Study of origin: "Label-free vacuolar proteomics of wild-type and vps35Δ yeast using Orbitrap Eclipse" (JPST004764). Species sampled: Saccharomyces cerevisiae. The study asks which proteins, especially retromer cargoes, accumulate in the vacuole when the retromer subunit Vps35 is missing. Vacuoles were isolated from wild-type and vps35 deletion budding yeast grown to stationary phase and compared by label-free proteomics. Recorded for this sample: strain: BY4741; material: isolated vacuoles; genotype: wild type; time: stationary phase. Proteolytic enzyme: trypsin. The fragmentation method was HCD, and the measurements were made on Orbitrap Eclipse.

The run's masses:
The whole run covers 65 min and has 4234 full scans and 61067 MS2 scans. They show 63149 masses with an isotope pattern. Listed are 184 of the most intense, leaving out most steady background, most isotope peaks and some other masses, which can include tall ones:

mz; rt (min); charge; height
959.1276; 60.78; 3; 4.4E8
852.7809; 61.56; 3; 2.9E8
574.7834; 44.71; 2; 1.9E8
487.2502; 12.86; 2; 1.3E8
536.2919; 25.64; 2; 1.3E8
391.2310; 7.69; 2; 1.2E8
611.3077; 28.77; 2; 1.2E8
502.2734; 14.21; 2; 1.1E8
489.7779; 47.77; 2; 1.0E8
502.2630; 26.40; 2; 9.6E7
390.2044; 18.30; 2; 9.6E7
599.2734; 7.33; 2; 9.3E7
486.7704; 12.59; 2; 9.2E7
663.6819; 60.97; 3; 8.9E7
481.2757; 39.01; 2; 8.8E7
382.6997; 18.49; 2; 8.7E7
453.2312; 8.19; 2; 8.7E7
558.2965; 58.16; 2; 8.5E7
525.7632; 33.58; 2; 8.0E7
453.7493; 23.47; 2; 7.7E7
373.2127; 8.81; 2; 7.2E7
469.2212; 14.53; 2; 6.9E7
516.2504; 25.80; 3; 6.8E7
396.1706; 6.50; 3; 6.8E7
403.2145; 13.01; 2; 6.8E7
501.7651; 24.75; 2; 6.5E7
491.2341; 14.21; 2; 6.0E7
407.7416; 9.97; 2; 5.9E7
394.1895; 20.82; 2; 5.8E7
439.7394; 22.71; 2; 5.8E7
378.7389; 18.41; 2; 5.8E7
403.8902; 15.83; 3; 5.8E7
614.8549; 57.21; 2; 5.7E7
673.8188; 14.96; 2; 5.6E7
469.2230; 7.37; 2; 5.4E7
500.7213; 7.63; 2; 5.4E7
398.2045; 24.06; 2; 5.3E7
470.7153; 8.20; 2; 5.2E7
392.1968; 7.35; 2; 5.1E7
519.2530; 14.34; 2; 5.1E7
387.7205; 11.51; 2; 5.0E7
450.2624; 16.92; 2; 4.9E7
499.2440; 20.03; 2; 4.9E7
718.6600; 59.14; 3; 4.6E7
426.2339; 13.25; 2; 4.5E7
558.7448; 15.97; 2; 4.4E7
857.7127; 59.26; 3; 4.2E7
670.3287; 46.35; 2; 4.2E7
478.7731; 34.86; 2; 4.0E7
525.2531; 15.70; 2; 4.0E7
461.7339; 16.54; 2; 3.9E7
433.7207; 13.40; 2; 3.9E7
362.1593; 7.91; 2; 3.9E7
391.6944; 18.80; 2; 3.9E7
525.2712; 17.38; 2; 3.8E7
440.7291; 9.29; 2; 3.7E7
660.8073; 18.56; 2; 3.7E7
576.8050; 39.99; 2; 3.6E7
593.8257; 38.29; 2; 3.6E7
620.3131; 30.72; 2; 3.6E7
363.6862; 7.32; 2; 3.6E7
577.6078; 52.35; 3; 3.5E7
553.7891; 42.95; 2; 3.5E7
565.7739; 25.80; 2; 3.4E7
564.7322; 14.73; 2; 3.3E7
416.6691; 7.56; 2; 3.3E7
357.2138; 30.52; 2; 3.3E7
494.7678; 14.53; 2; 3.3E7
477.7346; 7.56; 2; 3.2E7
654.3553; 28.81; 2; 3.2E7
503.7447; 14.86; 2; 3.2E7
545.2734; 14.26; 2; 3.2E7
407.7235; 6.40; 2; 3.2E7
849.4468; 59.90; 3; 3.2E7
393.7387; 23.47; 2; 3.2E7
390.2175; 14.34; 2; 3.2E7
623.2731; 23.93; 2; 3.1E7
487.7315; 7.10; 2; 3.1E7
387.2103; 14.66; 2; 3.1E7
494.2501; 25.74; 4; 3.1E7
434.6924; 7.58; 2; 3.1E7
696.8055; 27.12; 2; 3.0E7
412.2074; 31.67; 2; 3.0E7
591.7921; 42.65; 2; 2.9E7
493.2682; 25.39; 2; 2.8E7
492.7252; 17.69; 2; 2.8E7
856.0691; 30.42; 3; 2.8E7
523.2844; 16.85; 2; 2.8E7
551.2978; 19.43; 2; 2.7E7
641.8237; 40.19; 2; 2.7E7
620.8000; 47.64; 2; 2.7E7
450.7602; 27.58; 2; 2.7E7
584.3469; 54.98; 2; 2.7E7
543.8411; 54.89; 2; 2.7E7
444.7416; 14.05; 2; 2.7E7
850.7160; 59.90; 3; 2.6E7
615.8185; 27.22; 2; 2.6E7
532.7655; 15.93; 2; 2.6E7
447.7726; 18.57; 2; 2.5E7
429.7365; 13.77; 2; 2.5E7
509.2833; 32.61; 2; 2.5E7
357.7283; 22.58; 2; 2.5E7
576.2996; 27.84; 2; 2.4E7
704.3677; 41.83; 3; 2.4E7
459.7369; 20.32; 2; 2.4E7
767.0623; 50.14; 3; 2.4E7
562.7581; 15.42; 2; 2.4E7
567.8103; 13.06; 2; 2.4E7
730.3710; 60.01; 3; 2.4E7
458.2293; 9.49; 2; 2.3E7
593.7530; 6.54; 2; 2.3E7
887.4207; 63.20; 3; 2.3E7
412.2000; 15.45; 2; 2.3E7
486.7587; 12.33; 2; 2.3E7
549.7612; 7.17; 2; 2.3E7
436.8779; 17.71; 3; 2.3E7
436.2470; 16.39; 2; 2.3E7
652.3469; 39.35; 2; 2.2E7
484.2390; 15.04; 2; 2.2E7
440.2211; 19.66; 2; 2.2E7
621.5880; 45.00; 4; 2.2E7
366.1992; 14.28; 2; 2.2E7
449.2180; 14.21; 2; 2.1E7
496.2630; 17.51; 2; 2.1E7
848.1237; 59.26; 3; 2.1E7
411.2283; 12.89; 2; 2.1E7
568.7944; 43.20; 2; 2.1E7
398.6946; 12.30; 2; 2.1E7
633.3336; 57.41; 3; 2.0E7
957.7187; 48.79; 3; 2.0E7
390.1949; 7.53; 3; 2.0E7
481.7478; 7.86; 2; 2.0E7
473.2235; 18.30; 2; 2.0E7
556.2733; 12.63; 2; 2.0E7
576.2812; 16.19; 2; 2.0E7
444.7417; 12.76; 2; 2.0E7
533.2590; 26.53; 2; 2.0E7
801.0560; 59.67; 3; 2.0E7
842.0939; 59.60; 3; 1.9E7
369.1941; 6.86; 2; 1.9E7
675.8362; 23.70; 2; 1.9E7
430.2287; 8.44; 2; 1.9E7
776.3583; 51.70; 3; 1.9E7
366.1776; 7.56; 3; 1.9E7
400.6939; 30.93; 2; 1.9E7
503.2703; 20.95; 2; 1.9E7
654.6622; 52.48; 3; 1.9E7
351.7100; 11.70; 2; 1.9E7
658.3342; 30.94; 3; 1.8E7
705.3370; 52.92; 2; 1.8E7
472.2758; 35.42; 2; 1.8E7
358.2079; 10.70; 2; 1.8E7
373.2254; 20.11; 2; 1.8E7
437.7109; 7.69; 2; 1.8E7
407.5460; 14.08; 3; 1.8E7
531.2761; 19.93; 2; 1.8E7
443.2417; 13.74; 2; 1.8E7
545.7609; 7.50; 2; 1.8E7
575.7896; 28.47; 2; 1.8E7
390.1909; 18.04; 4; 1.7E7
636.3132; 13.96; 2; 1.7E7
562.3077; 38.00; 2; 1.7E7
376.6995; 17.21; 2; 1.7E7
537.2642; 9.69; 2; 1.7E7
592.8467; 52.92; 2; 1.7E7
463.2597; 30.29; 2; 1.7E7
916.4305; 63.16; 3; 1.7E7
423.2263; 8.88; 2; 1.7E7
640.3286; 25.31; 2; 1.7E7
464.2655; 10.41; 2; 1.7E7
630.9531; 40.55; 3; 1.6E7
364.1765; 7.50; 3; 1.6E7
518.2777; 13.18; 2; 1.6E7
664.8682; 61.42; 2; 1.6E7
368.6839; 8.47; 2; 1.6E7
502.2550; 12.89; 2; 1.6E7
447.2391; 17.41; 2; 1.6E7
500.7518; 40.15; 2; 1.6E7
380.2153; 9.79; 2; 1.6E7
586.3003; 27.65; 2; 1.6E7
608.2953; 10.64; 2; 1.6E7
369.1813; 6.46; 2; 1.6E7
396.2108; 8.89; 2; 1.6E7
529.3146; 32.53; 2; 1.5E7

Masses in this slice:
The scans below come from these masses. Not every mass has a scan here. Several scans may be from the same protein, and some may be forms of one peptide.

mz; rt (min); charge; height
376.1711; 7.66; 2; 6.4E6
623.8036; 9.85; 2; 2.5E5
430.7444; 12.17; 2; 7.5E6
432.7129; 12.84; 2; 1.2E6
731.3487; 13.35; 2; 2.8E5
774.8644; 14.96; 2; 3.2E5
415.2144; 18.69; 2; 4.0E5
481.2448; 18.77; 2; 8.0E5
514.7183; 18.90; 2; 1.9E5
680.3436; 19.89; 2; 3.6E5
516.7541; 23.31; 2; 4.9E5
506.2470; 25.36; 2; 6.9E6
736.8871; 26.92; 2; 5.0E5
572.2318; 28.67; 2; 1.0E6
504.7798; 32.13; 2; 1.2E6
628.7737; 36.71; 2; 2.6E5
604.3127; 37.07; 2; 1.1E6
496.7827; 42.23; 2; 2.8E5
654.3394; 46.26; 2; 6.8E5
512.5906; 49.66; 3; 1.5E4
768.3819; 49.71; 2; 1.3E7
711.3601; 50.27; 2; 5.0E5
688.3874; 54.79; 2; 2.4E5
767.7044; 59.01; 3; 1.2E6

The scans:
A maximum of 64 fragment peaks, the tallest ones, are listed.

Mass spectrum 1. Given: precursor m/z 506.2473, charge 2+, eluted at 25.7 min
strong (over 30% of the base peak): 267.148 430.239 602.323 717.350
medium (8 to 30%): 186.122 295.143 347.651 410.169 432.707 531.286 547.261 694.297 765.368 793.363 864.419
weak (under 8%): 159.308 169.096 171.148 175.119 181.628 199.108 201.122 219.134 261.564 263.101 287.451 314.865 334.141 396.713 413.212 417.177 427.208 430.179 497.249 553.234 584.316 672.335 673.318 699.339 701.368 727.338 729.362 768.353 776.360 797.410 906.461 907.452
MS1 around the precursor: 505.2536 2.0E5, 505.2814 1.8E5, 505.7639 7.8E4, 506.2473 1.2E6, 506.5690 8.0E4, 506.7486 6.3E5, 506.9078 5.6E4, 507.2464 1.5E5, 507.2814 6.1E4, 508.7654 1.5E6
Peak labels:
175.12  y1
430.24  y4
531.29  y5
602.32  y6
717.35  y7
864.42  y8
295.14  b2
410.17  b3
413.21  y4-NH3
584.32  y6-H2O
699.34  y7-H2O
267.15  a2
199.11  int(TP)
263.10  int(FD)
334.14  int(FDA)
Assignment: FFDATPTGR
Assignment confidence: 99%
Source protein: ATP-dependent bile acid permease (YBT1, P32386)

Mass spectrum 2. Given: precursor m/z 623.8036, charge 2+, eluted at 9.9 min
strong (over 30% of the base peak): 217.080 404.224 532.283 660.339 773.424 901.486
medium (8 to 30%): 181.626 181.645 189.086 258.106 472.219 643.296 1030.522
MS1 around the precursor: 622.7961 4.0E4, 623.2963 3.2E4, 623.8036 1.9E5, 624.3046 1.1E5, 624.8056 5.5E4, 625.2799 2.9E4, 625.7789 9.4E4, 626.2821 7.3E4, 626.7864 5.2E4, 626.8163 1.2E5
Peak labels:
404.22  y4
532.28  y5
660.34  y6
773.42  y7
901.49  y8
1030.52  y9
217.08  b2
189.09  a2
258.11  int(EQ)
Assignment: SEEQLQQGATR
Assignment confidence: 99%
Source protein: ATP-dependent bile acid permease (YBT1, P32386)

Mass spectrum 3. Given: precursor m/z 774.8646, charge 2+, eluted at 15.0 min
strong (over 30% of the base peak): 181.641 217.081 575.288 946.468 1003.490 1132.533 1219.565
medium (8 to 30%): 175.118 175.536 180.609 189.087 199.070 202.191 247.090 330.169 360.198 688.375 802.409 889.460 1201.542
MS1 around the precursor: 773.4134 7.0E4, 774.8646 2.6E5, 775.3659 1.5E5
Peak labels:
175.12  y1
360.20  y3
575.29  y5
688.38  y6
802.41  y7
946.47  y9
1003.49  y10
1132.53  y11
1219.57  y12
217.08  b2
330.17  b3
1201.54  y12-H2O
199.07  b2-H2O
189.09  a2
Assignment: SEISEGGSNLSQGQR
Assignment confidence: 99%
Source protein: ATP-dependent bile acid permease (YBT1, P32386)

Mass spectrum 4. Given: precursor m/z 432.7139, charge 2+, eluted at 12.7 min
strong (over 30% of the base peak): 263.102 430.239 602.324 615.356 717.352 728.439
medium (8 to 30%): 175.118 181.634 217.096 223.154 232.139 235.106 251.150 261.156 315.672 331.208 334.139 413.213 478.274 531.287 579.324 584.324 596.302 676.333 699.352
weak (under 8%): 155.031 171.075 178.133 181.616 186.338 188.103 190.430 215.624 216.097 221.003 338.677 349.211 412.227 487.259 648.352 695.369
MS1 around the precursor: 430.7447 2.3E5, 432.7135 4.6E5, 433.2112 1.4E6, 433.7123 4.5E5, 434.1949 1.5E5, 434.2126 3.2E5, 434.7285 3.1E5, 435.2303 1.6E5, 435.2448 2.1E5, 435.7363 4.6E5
Relative to scan 1, the neutral mass is about 147.07 Da lighter. Recurring here: that scan's y1, y4, y5, y6 and y7. Shifted by that mass: scan 1's b3 to 263.10 (b2 here).
Peak labels:
175.12  y1
232.14  y2
430.24  y4
215.62  y4 2+
531.29  y5
602.32  y6
717.35  y7
263.10  b2
334.14  b3
412.23  y4-H2O
413.21  y4-NH3
235.11  a2
Assignment: FDATPTGR
Assignment confidence: 99%
Source protein: ATP-dependent bile acid permease (YBT1, P32386)

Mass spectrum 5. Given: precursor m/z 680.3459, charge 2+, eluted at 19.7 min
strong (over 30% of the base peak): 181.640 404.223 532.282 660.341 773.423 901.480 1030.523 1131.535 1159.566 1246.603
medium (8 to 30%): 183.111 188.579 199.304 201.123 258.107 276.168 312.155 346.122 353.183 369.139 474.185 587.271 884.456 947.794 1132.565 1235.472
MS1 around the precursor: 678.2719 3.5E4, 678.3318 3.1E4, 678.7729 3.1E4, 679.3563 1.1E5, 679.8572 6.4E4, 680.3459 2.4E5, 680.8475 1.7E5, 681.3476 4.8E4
Against scan 2, this peptide measures about 113.08 Da heavier. The peaks in common include scan 2's y4, y5, y6, y7, y8 and y9.
Peak labels:
276.17  y2
404.22  y4
532.28  y5
660.34  y6
773.42  y7
901.48  y8
1030.52  y9
1159.57  y10
1246.60  y11
201.12  b2
587.27  b5
884.46  y8-NH3
183.11  b2-H2O
312.16  b3-H2O
258.11  int(EQ)
346.12  int(SEE)
474.19  int(SEEQ)
Assignment: ISEEQLQQGATR
Assignment confidence: 99%
Source protein: ATP-dependent bile acid permease (YBT1, P32386)

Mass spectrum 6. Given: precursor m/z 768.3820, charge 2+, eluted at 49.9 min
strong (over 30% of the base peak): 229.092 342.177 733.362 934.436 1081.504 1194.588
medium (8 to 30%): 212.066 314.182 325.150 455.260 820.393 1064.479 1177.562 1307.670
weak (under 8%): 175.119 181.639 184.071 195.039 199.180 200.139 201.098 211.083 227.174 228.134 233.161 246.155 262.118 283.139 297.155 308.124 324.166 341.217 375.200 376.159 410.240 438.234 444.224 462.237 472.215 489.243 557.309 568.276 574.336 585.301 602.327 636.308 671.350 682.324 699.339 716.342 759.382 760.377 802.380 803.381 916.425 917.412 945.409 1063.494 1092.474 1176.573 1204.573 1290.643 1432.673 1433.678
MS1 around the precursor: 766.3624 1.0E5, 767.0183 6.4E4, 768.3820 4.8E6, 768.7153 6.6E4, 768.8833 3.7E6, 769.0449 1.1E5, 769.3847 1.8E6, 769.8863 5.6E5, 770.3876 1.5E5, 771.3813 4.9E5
Peak labels:
175.12  y1
246.16  y2
375.20  y3
489.24  y4
636.31  y5
733.36  y6
820.39  y7
934.44  y8
1081.50  y9
1194.59  y10
1307.67  y11
229.09  b2
342.18  b3
455.26  b4
602.33  b5
472.22  y4-NH3
802.38  y7-H2O
916.43  y8-H2O
917.41  y8-NH3
1063.49  y9-H2O
1064.48  y9-NH3
1176.57  y10-H2O
1177.56  y10-NH3
1290.64  y11-NH3
211.08  b2-H2O
212.07  b2-NH3
324.17  b3-H2O
325.15  b3-NH3
438.23  b4-NH3
585.30  b5-NH3
699.34  b6-NH3
201.10  a2
314.18  a3
574.34  a5
759.38  parent-H2O 2+
199.18  int(IL-CO)
200.14  int(NI-CO)
227.17  int(IL)
228.13  int(NI)
262.12  int(FN)
341.22  int(NIL)
462.24  int(LFNS)
Assignment: NNILFNSPFNEAR
Assignment confidence: 99%
Source protein: ATP-dependent bile acid permease (YBT1, P32386)

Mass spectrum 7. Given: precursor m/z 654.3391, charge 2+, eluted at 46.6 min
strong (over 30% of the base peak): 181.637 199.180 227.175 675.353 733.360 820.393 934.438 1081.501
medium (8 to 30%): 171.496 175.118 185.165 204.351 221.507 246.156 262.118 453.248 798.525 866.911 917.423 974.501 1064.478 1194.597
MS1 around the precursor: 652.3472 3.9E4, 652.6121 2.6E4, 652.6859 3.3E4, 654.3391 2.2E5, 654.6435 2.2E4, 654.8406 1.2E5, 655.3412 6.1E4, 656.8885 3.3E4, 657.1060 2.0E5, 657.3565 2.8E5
Relative to scan 6, the neutral mass is about 228.09 Da lighter. Recurring here: that scan's y1, y2, y6, y7, y8, y9 and y10. Moved by the same mass: that scan's b4 to 227.18 (b2 here).
Peak labels:
175.12  y1
246.16  y2
733.36  y6
820.39  y7
934.44  y8
1081.50  y9
1194.60  y10
227.18  b2
1064.48  y9-NH3
199.18  a2
262.12  int(FN)
Assignment: ILFNSPFNEAR
Assignment confidence: 99%
Source protein: ATP-dependent bile acid permease (YBT1, P32386)

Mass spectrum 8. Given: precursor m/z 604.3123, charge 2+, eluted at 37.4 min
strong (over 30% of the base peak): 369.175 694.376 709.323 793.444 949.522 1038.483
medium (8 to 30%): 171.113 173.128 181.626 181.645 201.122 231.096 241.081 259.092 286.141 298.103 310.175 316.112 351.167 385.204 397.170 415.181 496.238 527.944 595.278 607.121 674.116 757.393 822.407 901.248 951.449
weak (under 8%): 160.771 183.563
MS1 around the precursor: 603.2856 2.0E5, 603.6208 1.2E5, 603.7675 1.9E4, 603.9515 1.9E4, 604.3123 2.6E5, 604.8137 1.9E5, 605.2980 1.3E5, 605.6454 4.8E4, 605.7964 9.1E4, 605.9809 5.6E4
Peak labels:
310.18  y2
694.38  y6
793.44  y7
259.09  b2
316.11  b3
415.18  b4
241.08  b2-H2O
298.10  b3-H2O
397.17  b4-H2O
496.24  b5-H2O
231.10  a2
171.11  int(GL)
286.14  int(EGV)
Assignment: EEGVVGLDVYK
Assignment confidence: 99%
Source protein: ATP-dependent bile acid permease (YBT1, P32386)

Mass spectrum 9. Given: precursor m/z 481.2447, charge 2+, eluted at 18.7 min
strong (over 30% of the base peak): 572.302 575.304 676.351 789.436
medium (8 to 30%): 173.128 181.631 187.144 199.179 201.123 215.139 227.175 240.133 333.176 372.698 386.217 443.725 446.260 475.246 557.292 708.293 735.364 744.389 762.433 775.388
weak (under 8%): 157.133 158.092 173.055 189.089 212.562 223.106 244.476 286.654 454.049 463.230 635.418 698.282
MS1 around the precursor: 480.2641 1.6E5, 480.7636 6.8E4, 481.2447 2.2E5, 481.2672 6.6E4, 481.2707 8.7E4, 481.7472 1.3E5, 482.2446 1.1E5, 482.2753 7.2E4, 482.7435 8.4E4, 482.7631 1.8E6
Peak labels:
333.18  y3
446.26  y4
575.30  y5
676.35  y6
789.44  y7
173.06  b2
557.29  y5-H2O
386.22  y7-H2O 2+
443.73  y8-H2O 2+
187.14  int(LT-CO)
215.14  int(LT)
Assignment: GDLTEIGEK
Assignment confidence: 99%
Source protein: ATP-dependent bile acid permease (YBT1, P32386) (or a close relative)

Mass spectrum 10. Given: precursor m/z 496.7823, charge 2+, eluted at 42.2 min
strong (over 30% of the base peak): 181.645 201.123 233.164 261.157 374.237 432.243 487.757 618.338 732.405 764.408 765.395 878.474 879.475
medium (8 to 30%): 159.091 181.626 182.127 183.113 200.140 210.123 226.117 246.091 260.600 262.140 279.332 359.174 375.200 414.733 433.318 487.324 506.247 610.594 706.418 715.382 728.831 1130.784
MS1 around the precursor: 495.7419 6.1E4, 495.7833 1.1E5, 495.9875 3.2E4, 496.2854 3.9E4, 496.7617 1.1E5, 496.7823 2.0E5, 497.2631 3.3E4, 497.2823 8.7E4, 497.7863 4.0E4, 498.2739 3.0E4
Peak labels:
374.24  y3
487.32  y4
879.48  y7
261.16  b2
375.20  b3
506.25  b4
732.41  b6
715.38  b6-NH3
233.16  a2
359.17  int(NMI)
Assignment: IFNMILNK
Assignment confidence: 99%
Source protein: ATP-dependent bile acid permease (YBT1, P32386)

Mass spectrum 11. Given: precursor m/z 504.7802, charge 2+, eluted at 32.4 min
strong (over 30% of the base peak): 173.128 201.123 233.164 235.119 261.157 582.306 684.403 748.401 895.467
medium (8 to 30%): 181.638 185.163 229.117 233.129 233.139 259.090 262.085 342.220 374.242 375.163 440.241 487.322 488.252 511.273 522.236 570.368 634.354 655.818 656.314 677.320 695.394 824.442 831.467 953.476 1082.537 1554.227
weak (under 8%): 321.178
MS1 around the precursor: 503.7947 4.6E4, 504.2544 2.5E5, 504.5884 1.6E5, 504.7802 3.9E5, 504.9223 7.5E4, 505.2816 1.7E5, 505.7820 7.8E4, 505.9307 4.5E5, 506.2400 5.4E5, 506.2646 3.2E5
Relative to scan 10, this peptide measures about 16.00 Da heavier. Shared peaks include scan 10's b2, y3 and y4. Shifted by that mass: that scan's b4 to 522.24, b6 to 748.40, y7 to 895.47.
Peak labels:
374.24  y3
487.32  y4
634.35  y5
895.47  y7
261.16  b2
522.24  b4
748.40  b6
684.40  y6-CH4SO
831.47  y7-CH4SO
233.16  a2
488.25  int(NM[+15.9949]IL)
Assignment: IFNM[+15.9949]ILNK
Assignment confidence: 99%
Source protein: ATP-dependent bile acid permease (YBT1, P32386)

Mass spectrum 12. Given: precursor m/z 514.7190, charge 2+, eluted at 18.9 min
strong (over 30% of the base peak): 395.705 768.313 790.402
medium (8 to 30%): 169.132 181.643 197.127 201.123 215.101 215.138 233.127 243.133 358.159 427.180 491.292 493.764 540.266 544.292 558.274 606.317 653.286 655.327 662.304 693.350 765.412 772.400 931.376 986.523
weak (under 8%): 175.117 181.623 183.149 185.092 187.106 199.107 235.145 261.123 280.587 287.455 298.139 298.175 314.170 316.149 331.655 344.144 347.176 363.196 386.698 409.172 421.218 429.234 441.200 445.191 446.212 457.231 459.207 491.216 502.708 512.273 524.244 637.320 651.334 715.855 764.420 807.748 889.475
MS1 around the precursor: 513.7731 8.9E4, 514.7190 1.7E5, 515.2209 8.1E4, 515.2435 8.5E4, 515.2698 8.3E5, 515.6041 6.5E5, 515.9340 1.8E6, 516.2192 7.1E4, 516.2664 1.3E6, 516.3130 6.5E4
Peak labels:
175.12  y1
524.24  y4
653.29  y5
768.31  y6
931.38  y7
261.12  b2
233.13  a2
Assignment: PYDEFSDR
Assignment confidence: 85%
Other contenders: none of these, probability 15%
Source protein: ATP-dependent bile acid permease (YBT1, P32386)

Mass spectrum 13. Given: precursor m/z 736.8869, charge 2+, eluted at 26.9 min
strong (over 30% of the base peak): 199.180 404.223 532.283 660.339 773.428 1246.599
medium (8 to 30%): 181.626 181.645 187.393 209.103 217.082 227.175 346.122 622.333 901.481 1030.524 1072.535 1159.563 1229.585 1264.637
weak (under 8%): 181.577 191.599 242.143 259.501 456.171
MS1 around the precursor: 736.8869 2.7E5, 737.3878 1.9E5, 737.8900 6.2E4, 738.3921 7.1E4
Compared with scan 5, the neutral mass is about 113.08 Da heavier. Shared peaks include scan 5's y4, y5, y6, y7, y8, y9, y10 and y11.
Peak labels:
404.22  y4
532.28  y5
660.34  y6
773.43  y7
901.48  y8
1030.52  y9
1159.56  y10
1246.60  y11
227.18  b2
199.18  a2
217.08  int(SE)
346.12  int(SEE)
Assignment: LISEEQLQQGATR
Assignment confidence: 99%
Source protein: ATP-dependent bile acid permease (YBT1, P32386)

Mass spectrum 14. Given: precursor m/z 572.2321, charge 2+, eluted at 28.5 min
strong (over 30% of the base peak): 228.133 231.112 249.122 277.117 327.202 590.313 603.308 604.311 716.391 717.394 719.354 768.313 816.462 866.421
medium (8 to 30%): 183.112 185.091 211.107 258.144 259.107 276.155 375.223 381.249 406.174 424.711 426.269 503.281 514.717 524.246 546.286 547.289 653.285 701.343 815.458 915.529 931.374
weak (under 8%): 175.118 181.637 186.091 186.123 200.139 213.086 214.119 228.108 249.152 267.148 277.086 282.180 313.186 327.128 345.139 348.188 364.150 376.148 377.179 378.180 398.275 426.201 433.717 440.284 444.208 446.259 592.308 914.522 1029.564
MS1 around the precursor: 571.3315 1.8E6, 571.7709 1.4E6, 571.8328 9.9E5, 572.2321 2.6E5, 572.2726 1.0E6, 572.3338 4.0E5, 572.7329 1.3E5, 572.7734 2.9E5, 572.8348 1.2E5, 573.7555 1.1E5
Against scan 12, the neutral mass is about 115.03 Da heavier. Recurring here: that scan's y1, y4, y5, y6 and y7. Shifted by that mass: that scan's b2 to 376.15 (b3 here).
Peak labels:
175.12  y1
377.18  y3
524.25  y4
653.29  y5
768.31  y6
931.37  y7
514.72  y8 2+
213.09  b2
376.15  b3
185.09  a2
Assignment: DPYDEFSDR
Assignment confidence: 90%
Source protein: ATP-dependent bile acid permease (YBT1, P32386)

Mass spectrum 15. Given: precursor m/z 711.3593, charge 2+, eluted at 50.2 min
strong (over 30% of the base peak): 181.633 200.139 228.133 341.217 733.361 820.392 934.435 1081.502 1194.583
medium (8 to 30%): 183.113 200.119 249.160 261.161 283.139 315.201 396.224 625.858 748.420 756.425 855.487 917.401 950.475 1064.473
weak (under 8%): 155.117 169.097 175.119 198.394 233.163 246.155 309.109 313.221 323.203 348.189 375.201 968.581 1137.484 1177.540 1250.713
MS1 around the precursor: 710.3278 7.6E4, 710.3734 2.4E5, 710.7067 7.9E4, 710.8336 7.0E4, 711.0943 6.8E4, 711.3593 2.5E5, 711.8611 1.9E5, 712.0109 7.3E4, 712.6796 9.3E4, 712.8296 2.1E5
Relative to scan 7, the neutral mass is about 114.04 Da heavier. The peaks in common include that scan's y1, y2, y6, y7, y8, y9 and y10. Moved by the same mass: scan 7's b2 to 341.22 (b3 here).
Peak labels:
175.12  y1
246.16  y2
375.20  y3
733.36  y6
820.39  y7
934.44  y8
1081.50  y9
1194.58  y10
228.13  b2
341.22  b3
917.40  y8-NH3
1064.47  y9-NH3
200.14  a2
313.22  a3
233.16  int(LF-CO)
261.16  int(LF)
Assignment: NILFNSPFNEAR
Assignment confidence: 99%
Source protein: ATP-dependent bile acid permease (YBT1, P32386)

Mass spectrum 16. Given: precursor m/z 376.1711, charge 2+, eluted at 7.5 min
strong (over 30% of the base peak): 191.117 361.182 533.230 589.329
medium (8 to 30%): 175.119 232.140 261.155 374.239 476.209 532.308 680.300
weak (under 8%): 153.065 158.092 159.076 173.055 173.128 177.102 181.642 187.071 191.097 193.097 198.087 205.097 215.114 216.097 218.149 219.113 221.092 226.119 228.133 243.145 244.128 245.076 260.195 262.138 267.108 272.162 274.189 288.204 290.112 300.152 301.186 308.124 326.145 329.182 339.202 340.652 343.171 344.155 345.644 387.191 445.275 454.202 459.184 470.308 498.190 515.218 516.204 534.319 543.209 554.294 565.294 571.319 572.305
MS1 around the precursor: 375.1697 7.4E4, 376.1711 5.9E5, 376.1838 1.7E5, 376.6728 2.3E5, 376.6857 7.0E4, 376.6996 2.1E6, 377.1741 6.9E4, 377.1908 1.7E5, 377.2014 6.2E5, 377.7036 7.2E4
Peak labels:
175.12  y1
232.14  y2
361.18  y3
476.21  y4
533.23  y5
680.30  y6
340.65  y6 2+
219.11  b2
158.09  y1-NH3
215.11  y2-NH3
343.17  y3-H2O
344.16  y3-NH3
459.18  y4-NH3
515.22  y5-H2O
516.20  y5-NH3
191.12  a2
159.08  int(EG-CO)
173.06  int(GD)
177.10  int(FG-CO)
187.07  int(EG)
205.10  int(FG)
245.08  int(DE)
Assignment: AFGDEGR
Assignment confidence: 99%
Source protein: ATP-dependent bile acid permease (YBT1, P32386)

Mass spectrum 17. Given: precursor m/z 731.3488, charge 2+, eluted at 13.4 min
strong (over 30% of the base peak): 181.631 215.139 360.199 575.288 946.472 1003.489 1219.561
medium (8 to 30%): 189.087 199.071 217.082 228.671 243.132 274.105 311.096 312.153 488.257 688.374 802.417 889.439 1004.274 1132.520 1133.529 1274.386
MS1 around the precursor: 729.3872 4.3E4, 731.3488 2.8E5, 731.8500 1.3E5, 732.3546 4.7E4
Compared with scan 3, the neutral mass is about 87.03 Da lighter. Shared peaks include that scan's y3, y5, y6, y7, y9, y10, y11 and y12. Shifted by that mass: scan 3's b3 to 243.13 (b2 here).
Peak labels:
360.20  y3
488.26  y4
575.29  y5
688.37  y6
802.42  y7
889.44  y8
946.47  y9
1003.49  y10
1132.52  y11
1219.56  y12
243.13  b2
312.15  b3-H2O
215.14  a2
189.09  int(SE-CO)
199.07  int(SE-H2O)
217.08  int(SE)
274.11  int(SEG)
1133.53  y11 M+1
Assignment: EISEGGSNLSQGQR
Assignment confidence: 99%
Source protein: ATP-dependent bile acid permease (YBT1, P32386)

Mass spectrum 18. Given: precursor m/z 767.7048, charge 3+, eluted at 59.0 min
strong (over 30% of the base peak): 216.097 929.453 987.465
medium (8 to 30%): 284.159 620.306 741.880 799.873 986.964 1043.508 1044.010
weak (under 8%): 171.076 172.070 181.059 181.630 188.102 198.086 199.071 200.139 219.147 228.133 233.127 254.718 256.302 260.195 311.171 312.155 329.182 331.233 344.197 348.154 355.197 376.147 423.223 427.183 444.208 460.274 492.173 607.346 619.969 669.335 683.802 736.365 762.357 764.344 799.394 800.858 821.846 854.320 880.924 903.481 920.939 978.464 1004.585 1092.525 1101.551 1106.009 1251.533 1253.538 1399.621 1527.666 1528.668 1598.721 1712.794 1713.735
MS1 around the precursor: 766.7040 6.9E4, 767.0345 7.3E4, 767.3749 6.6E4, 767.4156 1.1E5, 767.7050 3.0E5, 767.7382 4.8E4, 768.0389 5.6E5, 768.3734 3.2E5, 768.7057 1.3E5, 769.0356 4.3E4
Peak labels:
260.20  y2
331.23  y3
460.27  y4
607.35  y5
1004.59  y8
741.88  y12 2+
799.39  y13 2+
880.92  y14 2+
929.45  y15 2+
986.96  y16 2+
1043.51  y17 2+
216.10  b2
329.18  b3
444.21  b4
920.94  y15-NH3 2+
198.09  b2-H2O
199.07  b2-NH3
311.17  b3-H2O
312.16  b3-NH3
427.18  b4-NH3
188.10  a2
200.14  int(NL-CO)
228.13  int(NL)
348.15  int(FEA)
376.15  int(DPY)
987.47  y16 2+ M+1
1044.01  y17 2+ M+1
Assignment: TNLDPYDEFSDRQIFEALK
Assignment confidence: 99%
Source protein: ATP-dependent bile acid permease (YBT1, P32386)

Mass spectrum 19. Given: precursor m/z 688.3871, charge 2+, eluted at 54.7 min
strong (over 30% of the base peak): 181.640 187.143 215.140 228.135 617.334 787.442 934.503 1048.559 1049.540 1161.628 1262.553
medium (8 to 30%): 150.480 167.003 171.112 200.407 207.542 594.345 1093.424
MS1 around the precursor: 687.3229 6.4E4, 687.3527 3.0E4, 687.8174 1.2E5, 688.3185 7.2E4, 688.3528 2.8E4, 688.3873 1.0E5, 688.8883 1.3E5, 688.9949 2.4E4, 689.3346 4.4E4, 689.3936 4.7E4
Peak labels:
617.33  y6
787.44  y8
934.50  y9
1048.56  y10
1161.63  y11
215.14  b2
187.14  a2
171.11  int(VA)
228.14  int(LN)
Assignment: TILNFVAGINASR
Assignment confidence: 90%
Source protein: ATP-dependent bile acid permease (YBT1, P32386)

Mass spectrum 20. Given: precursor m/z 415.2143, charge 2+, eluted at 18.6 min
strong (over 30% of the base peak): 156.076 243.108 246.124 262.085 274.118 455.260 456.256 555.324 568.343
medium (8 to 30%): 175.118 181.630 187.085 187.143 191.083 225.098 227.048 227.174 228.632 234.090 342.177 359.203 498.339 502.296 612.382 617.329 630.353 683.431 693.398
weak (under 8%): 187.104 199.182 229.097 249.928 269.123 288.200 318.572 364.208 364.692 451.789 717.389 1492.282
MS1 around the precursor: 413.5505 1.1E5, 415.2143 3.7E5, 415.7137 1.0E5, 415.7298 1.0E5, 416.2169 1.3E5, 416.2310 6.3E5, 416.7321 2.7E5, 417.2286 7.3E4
Peak labels:
156.08  y1
243.11  y2
342.18  y3
455.26  y4
568.34  y5
364.69  y6 2+
262.09  b2
225.10  y2-H2O
234.09  a2
Assignment: TC[+57.0215]ILVSH
Assignment confidence: 99%
Source protein: ATP-dependent bile acid permease (YBT1, P32386)

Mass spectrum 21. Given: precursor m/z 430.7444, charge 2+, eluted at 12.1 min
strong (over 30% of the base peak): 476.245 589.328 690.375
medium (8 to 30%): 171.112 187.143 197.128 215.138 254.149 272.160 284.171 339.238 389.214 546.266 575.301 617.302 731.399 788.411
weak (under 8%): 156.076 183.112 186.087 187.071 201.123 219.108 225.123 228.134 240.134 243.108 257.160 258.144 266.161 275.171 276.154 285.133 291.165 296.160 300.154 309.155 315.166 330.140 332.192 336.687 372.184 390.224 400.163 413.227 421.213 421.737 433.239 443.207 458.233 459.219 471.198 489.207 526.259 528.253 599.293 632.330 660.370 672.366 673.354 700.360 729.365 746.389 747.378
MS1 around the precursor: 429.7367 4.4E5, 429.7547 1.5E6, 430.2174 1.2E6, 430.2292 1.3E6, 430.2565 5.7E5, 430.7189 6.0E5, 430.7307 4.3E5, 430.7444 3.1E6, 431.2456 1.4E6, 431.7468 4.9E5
Peak labels:
275.17  y2
332.19  y3
389.21  y4
476.25  y5
589.33  y6
690.38  y7
171.11  b2
272.16  b3
257.16  y2-H2O
258.14  y2-NH3
315.17  y3-NH3
372.18  y4-NH3
458.23  y5-H2O
459.22  y5-NH3
672.37  y7-H2O
673.35  y7-NH3
336.69  y7-H2O 2+
254.15  b3-H2O
421.74  parent-H2O 2+
183.11  int(LS-H2O)
186.09  int(GQ)
187.14  int(IT-CO)
197.13  int(IT-H2O)
201.12  int(LS)
215.14  int(IT)
243.11  int(GGQ)
330.14  int(SGGQ)
Assignment: GITLSGGQK
Assignment confidence: 99%
Source protein: ATP-dependent bile acid permease (YBT1, P32386) (or a close relative)

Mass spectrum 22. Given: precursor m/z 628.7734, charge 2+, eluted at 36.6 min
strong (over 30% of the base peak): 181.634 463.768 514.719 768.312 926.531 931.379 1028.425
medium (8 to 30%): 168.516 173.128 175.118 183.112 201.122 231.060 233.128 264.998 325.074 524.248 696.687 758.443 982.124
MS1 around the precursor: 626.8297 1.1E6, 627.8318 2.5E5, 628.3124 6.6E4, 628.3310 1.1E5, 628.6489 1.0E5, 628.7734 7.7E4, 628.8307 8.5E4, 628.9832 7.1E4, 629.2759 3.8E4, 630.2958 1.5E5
Compared with scan 14, the neutral mass is about 113.08 Da heavier. Shared peaks include scan 14's y1, y4, y6, y7 and y8 2+.
Peak labels:
175.12  y1
524.25  y4
768.31  y6
931.38  y7
1028.43  y8
514.72  y8 2+
201.12  a2
Assignment: LDPYDEFSDR
Assignment confidence: 99%
Source protein: ATP-dependent bile acid permease (YBT1, P32386)

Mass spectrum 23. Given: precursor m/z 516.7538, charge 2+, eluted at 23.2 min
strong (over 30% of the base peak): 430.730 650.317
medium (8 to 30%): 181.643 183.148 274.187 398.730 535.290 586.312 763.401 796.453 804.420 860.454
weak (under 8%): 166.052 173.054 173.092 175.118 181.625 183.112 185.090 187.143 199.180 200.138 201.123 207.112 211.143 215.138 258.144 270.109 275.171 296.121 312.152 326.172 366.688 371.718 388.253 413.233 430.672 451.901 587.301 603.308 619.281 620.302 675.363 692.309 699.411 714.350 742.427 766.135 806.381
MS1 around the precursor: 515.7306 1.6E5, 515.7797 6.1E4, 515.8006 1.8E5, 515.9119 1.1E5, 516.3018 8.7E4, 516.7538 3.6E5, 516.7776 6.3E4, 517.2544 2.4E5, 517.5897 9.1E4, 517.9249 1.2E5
Peak labels:
275.17  y2
388.25  y3
535.29  y4
650.32  y5
763.40  y6
860.45  y7
430.73  y7 2+
173.05  b2
270.11  b3
258.14  y2-NH3
796.45  y7-CH4SO
398.73  y7-CH4SO 2+
183.15  int(PI-CO)
211.14  int(PI)
326.17  int(DPI)
714.35  int(PIDM[+15.9949]LQ)
Assignment: GDPIDM[+15.9949]LQK
Assignment confidence: 99%
Source protein: ATP-dependent bile acid permease (YBT1, P32386)

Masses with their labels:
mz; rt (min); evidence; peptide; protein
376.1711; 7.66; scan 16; AFGDEGR; YBT1
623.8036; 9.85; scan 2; SEEQLQQGATR; YBT1
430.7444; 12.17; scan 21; GITLSGGQK; YBT1 (or a close relative)
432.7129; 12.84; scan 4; FDATPTGR; YBT1
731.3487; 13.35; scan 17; EISEGGSNLSQGQR; YBT1
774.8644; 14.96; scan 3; SEISEGGSNLSQGQR; YBT1
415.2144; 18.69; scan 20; TC[+57.0215]ILVSH; YBT1
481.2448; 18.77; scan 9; GDLTEIGEK; YBT1 (or a close relative)
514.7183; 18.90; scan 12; PYDEFSDR; YBT1
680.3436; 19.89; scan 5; ISEEQLQQGATR; YBT1
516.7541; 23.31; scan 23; GDPIDM[+15.9949]LQK; YBT1
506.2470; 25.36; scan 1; FFDATPTGR; YBT1
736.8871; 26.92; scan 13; LISEEQLQQGATR; YBT1
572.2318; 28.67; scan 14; DPYDEFSDR; YBT1
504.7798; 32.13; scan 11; IFNM[+15.9949]ILNK; YBT1
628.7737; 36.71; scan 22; LDPYDEFSDR; YBT1
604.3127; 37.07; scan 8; EEGVVGLDVYK; YBT1
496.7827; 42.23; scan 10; IFNMILNK; YBT1
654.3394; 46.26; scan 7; ILFNSPFNEAR; YBT1
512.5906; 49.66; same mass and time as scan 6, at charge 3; NNILFNSPFNEAR; YBT1
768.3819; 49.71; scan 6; NNILFNSPFNEAR; YBT1
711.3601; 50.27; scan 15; NILFNSPFNEAR; YBT1
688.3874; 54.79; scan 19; TILNFVAGINASR; YBT1
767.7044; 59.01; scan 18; TNLDPYDEFSDRQIFEALK; YBT1

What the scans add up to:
- Scans 1, 2, 3, 4, 5, 6, 7, 8, 9, 10, 11, 12, 13, 14, 15, 16, 17, 18, 19, 20, 21, 22 and 23: 22 peptides of ATP-dependent bile acid permease (YBT1, P32386). These scans cover residues 791-803, 823-840, 887-893, 917-925, 1004-1014, 1123-1135, 1137-1144, 1152-1160, 1256-1262, 1474-1492, 1496-1508 and 1530-1544 of its 1661 residues. 2 of the peptides could also come from a close relative.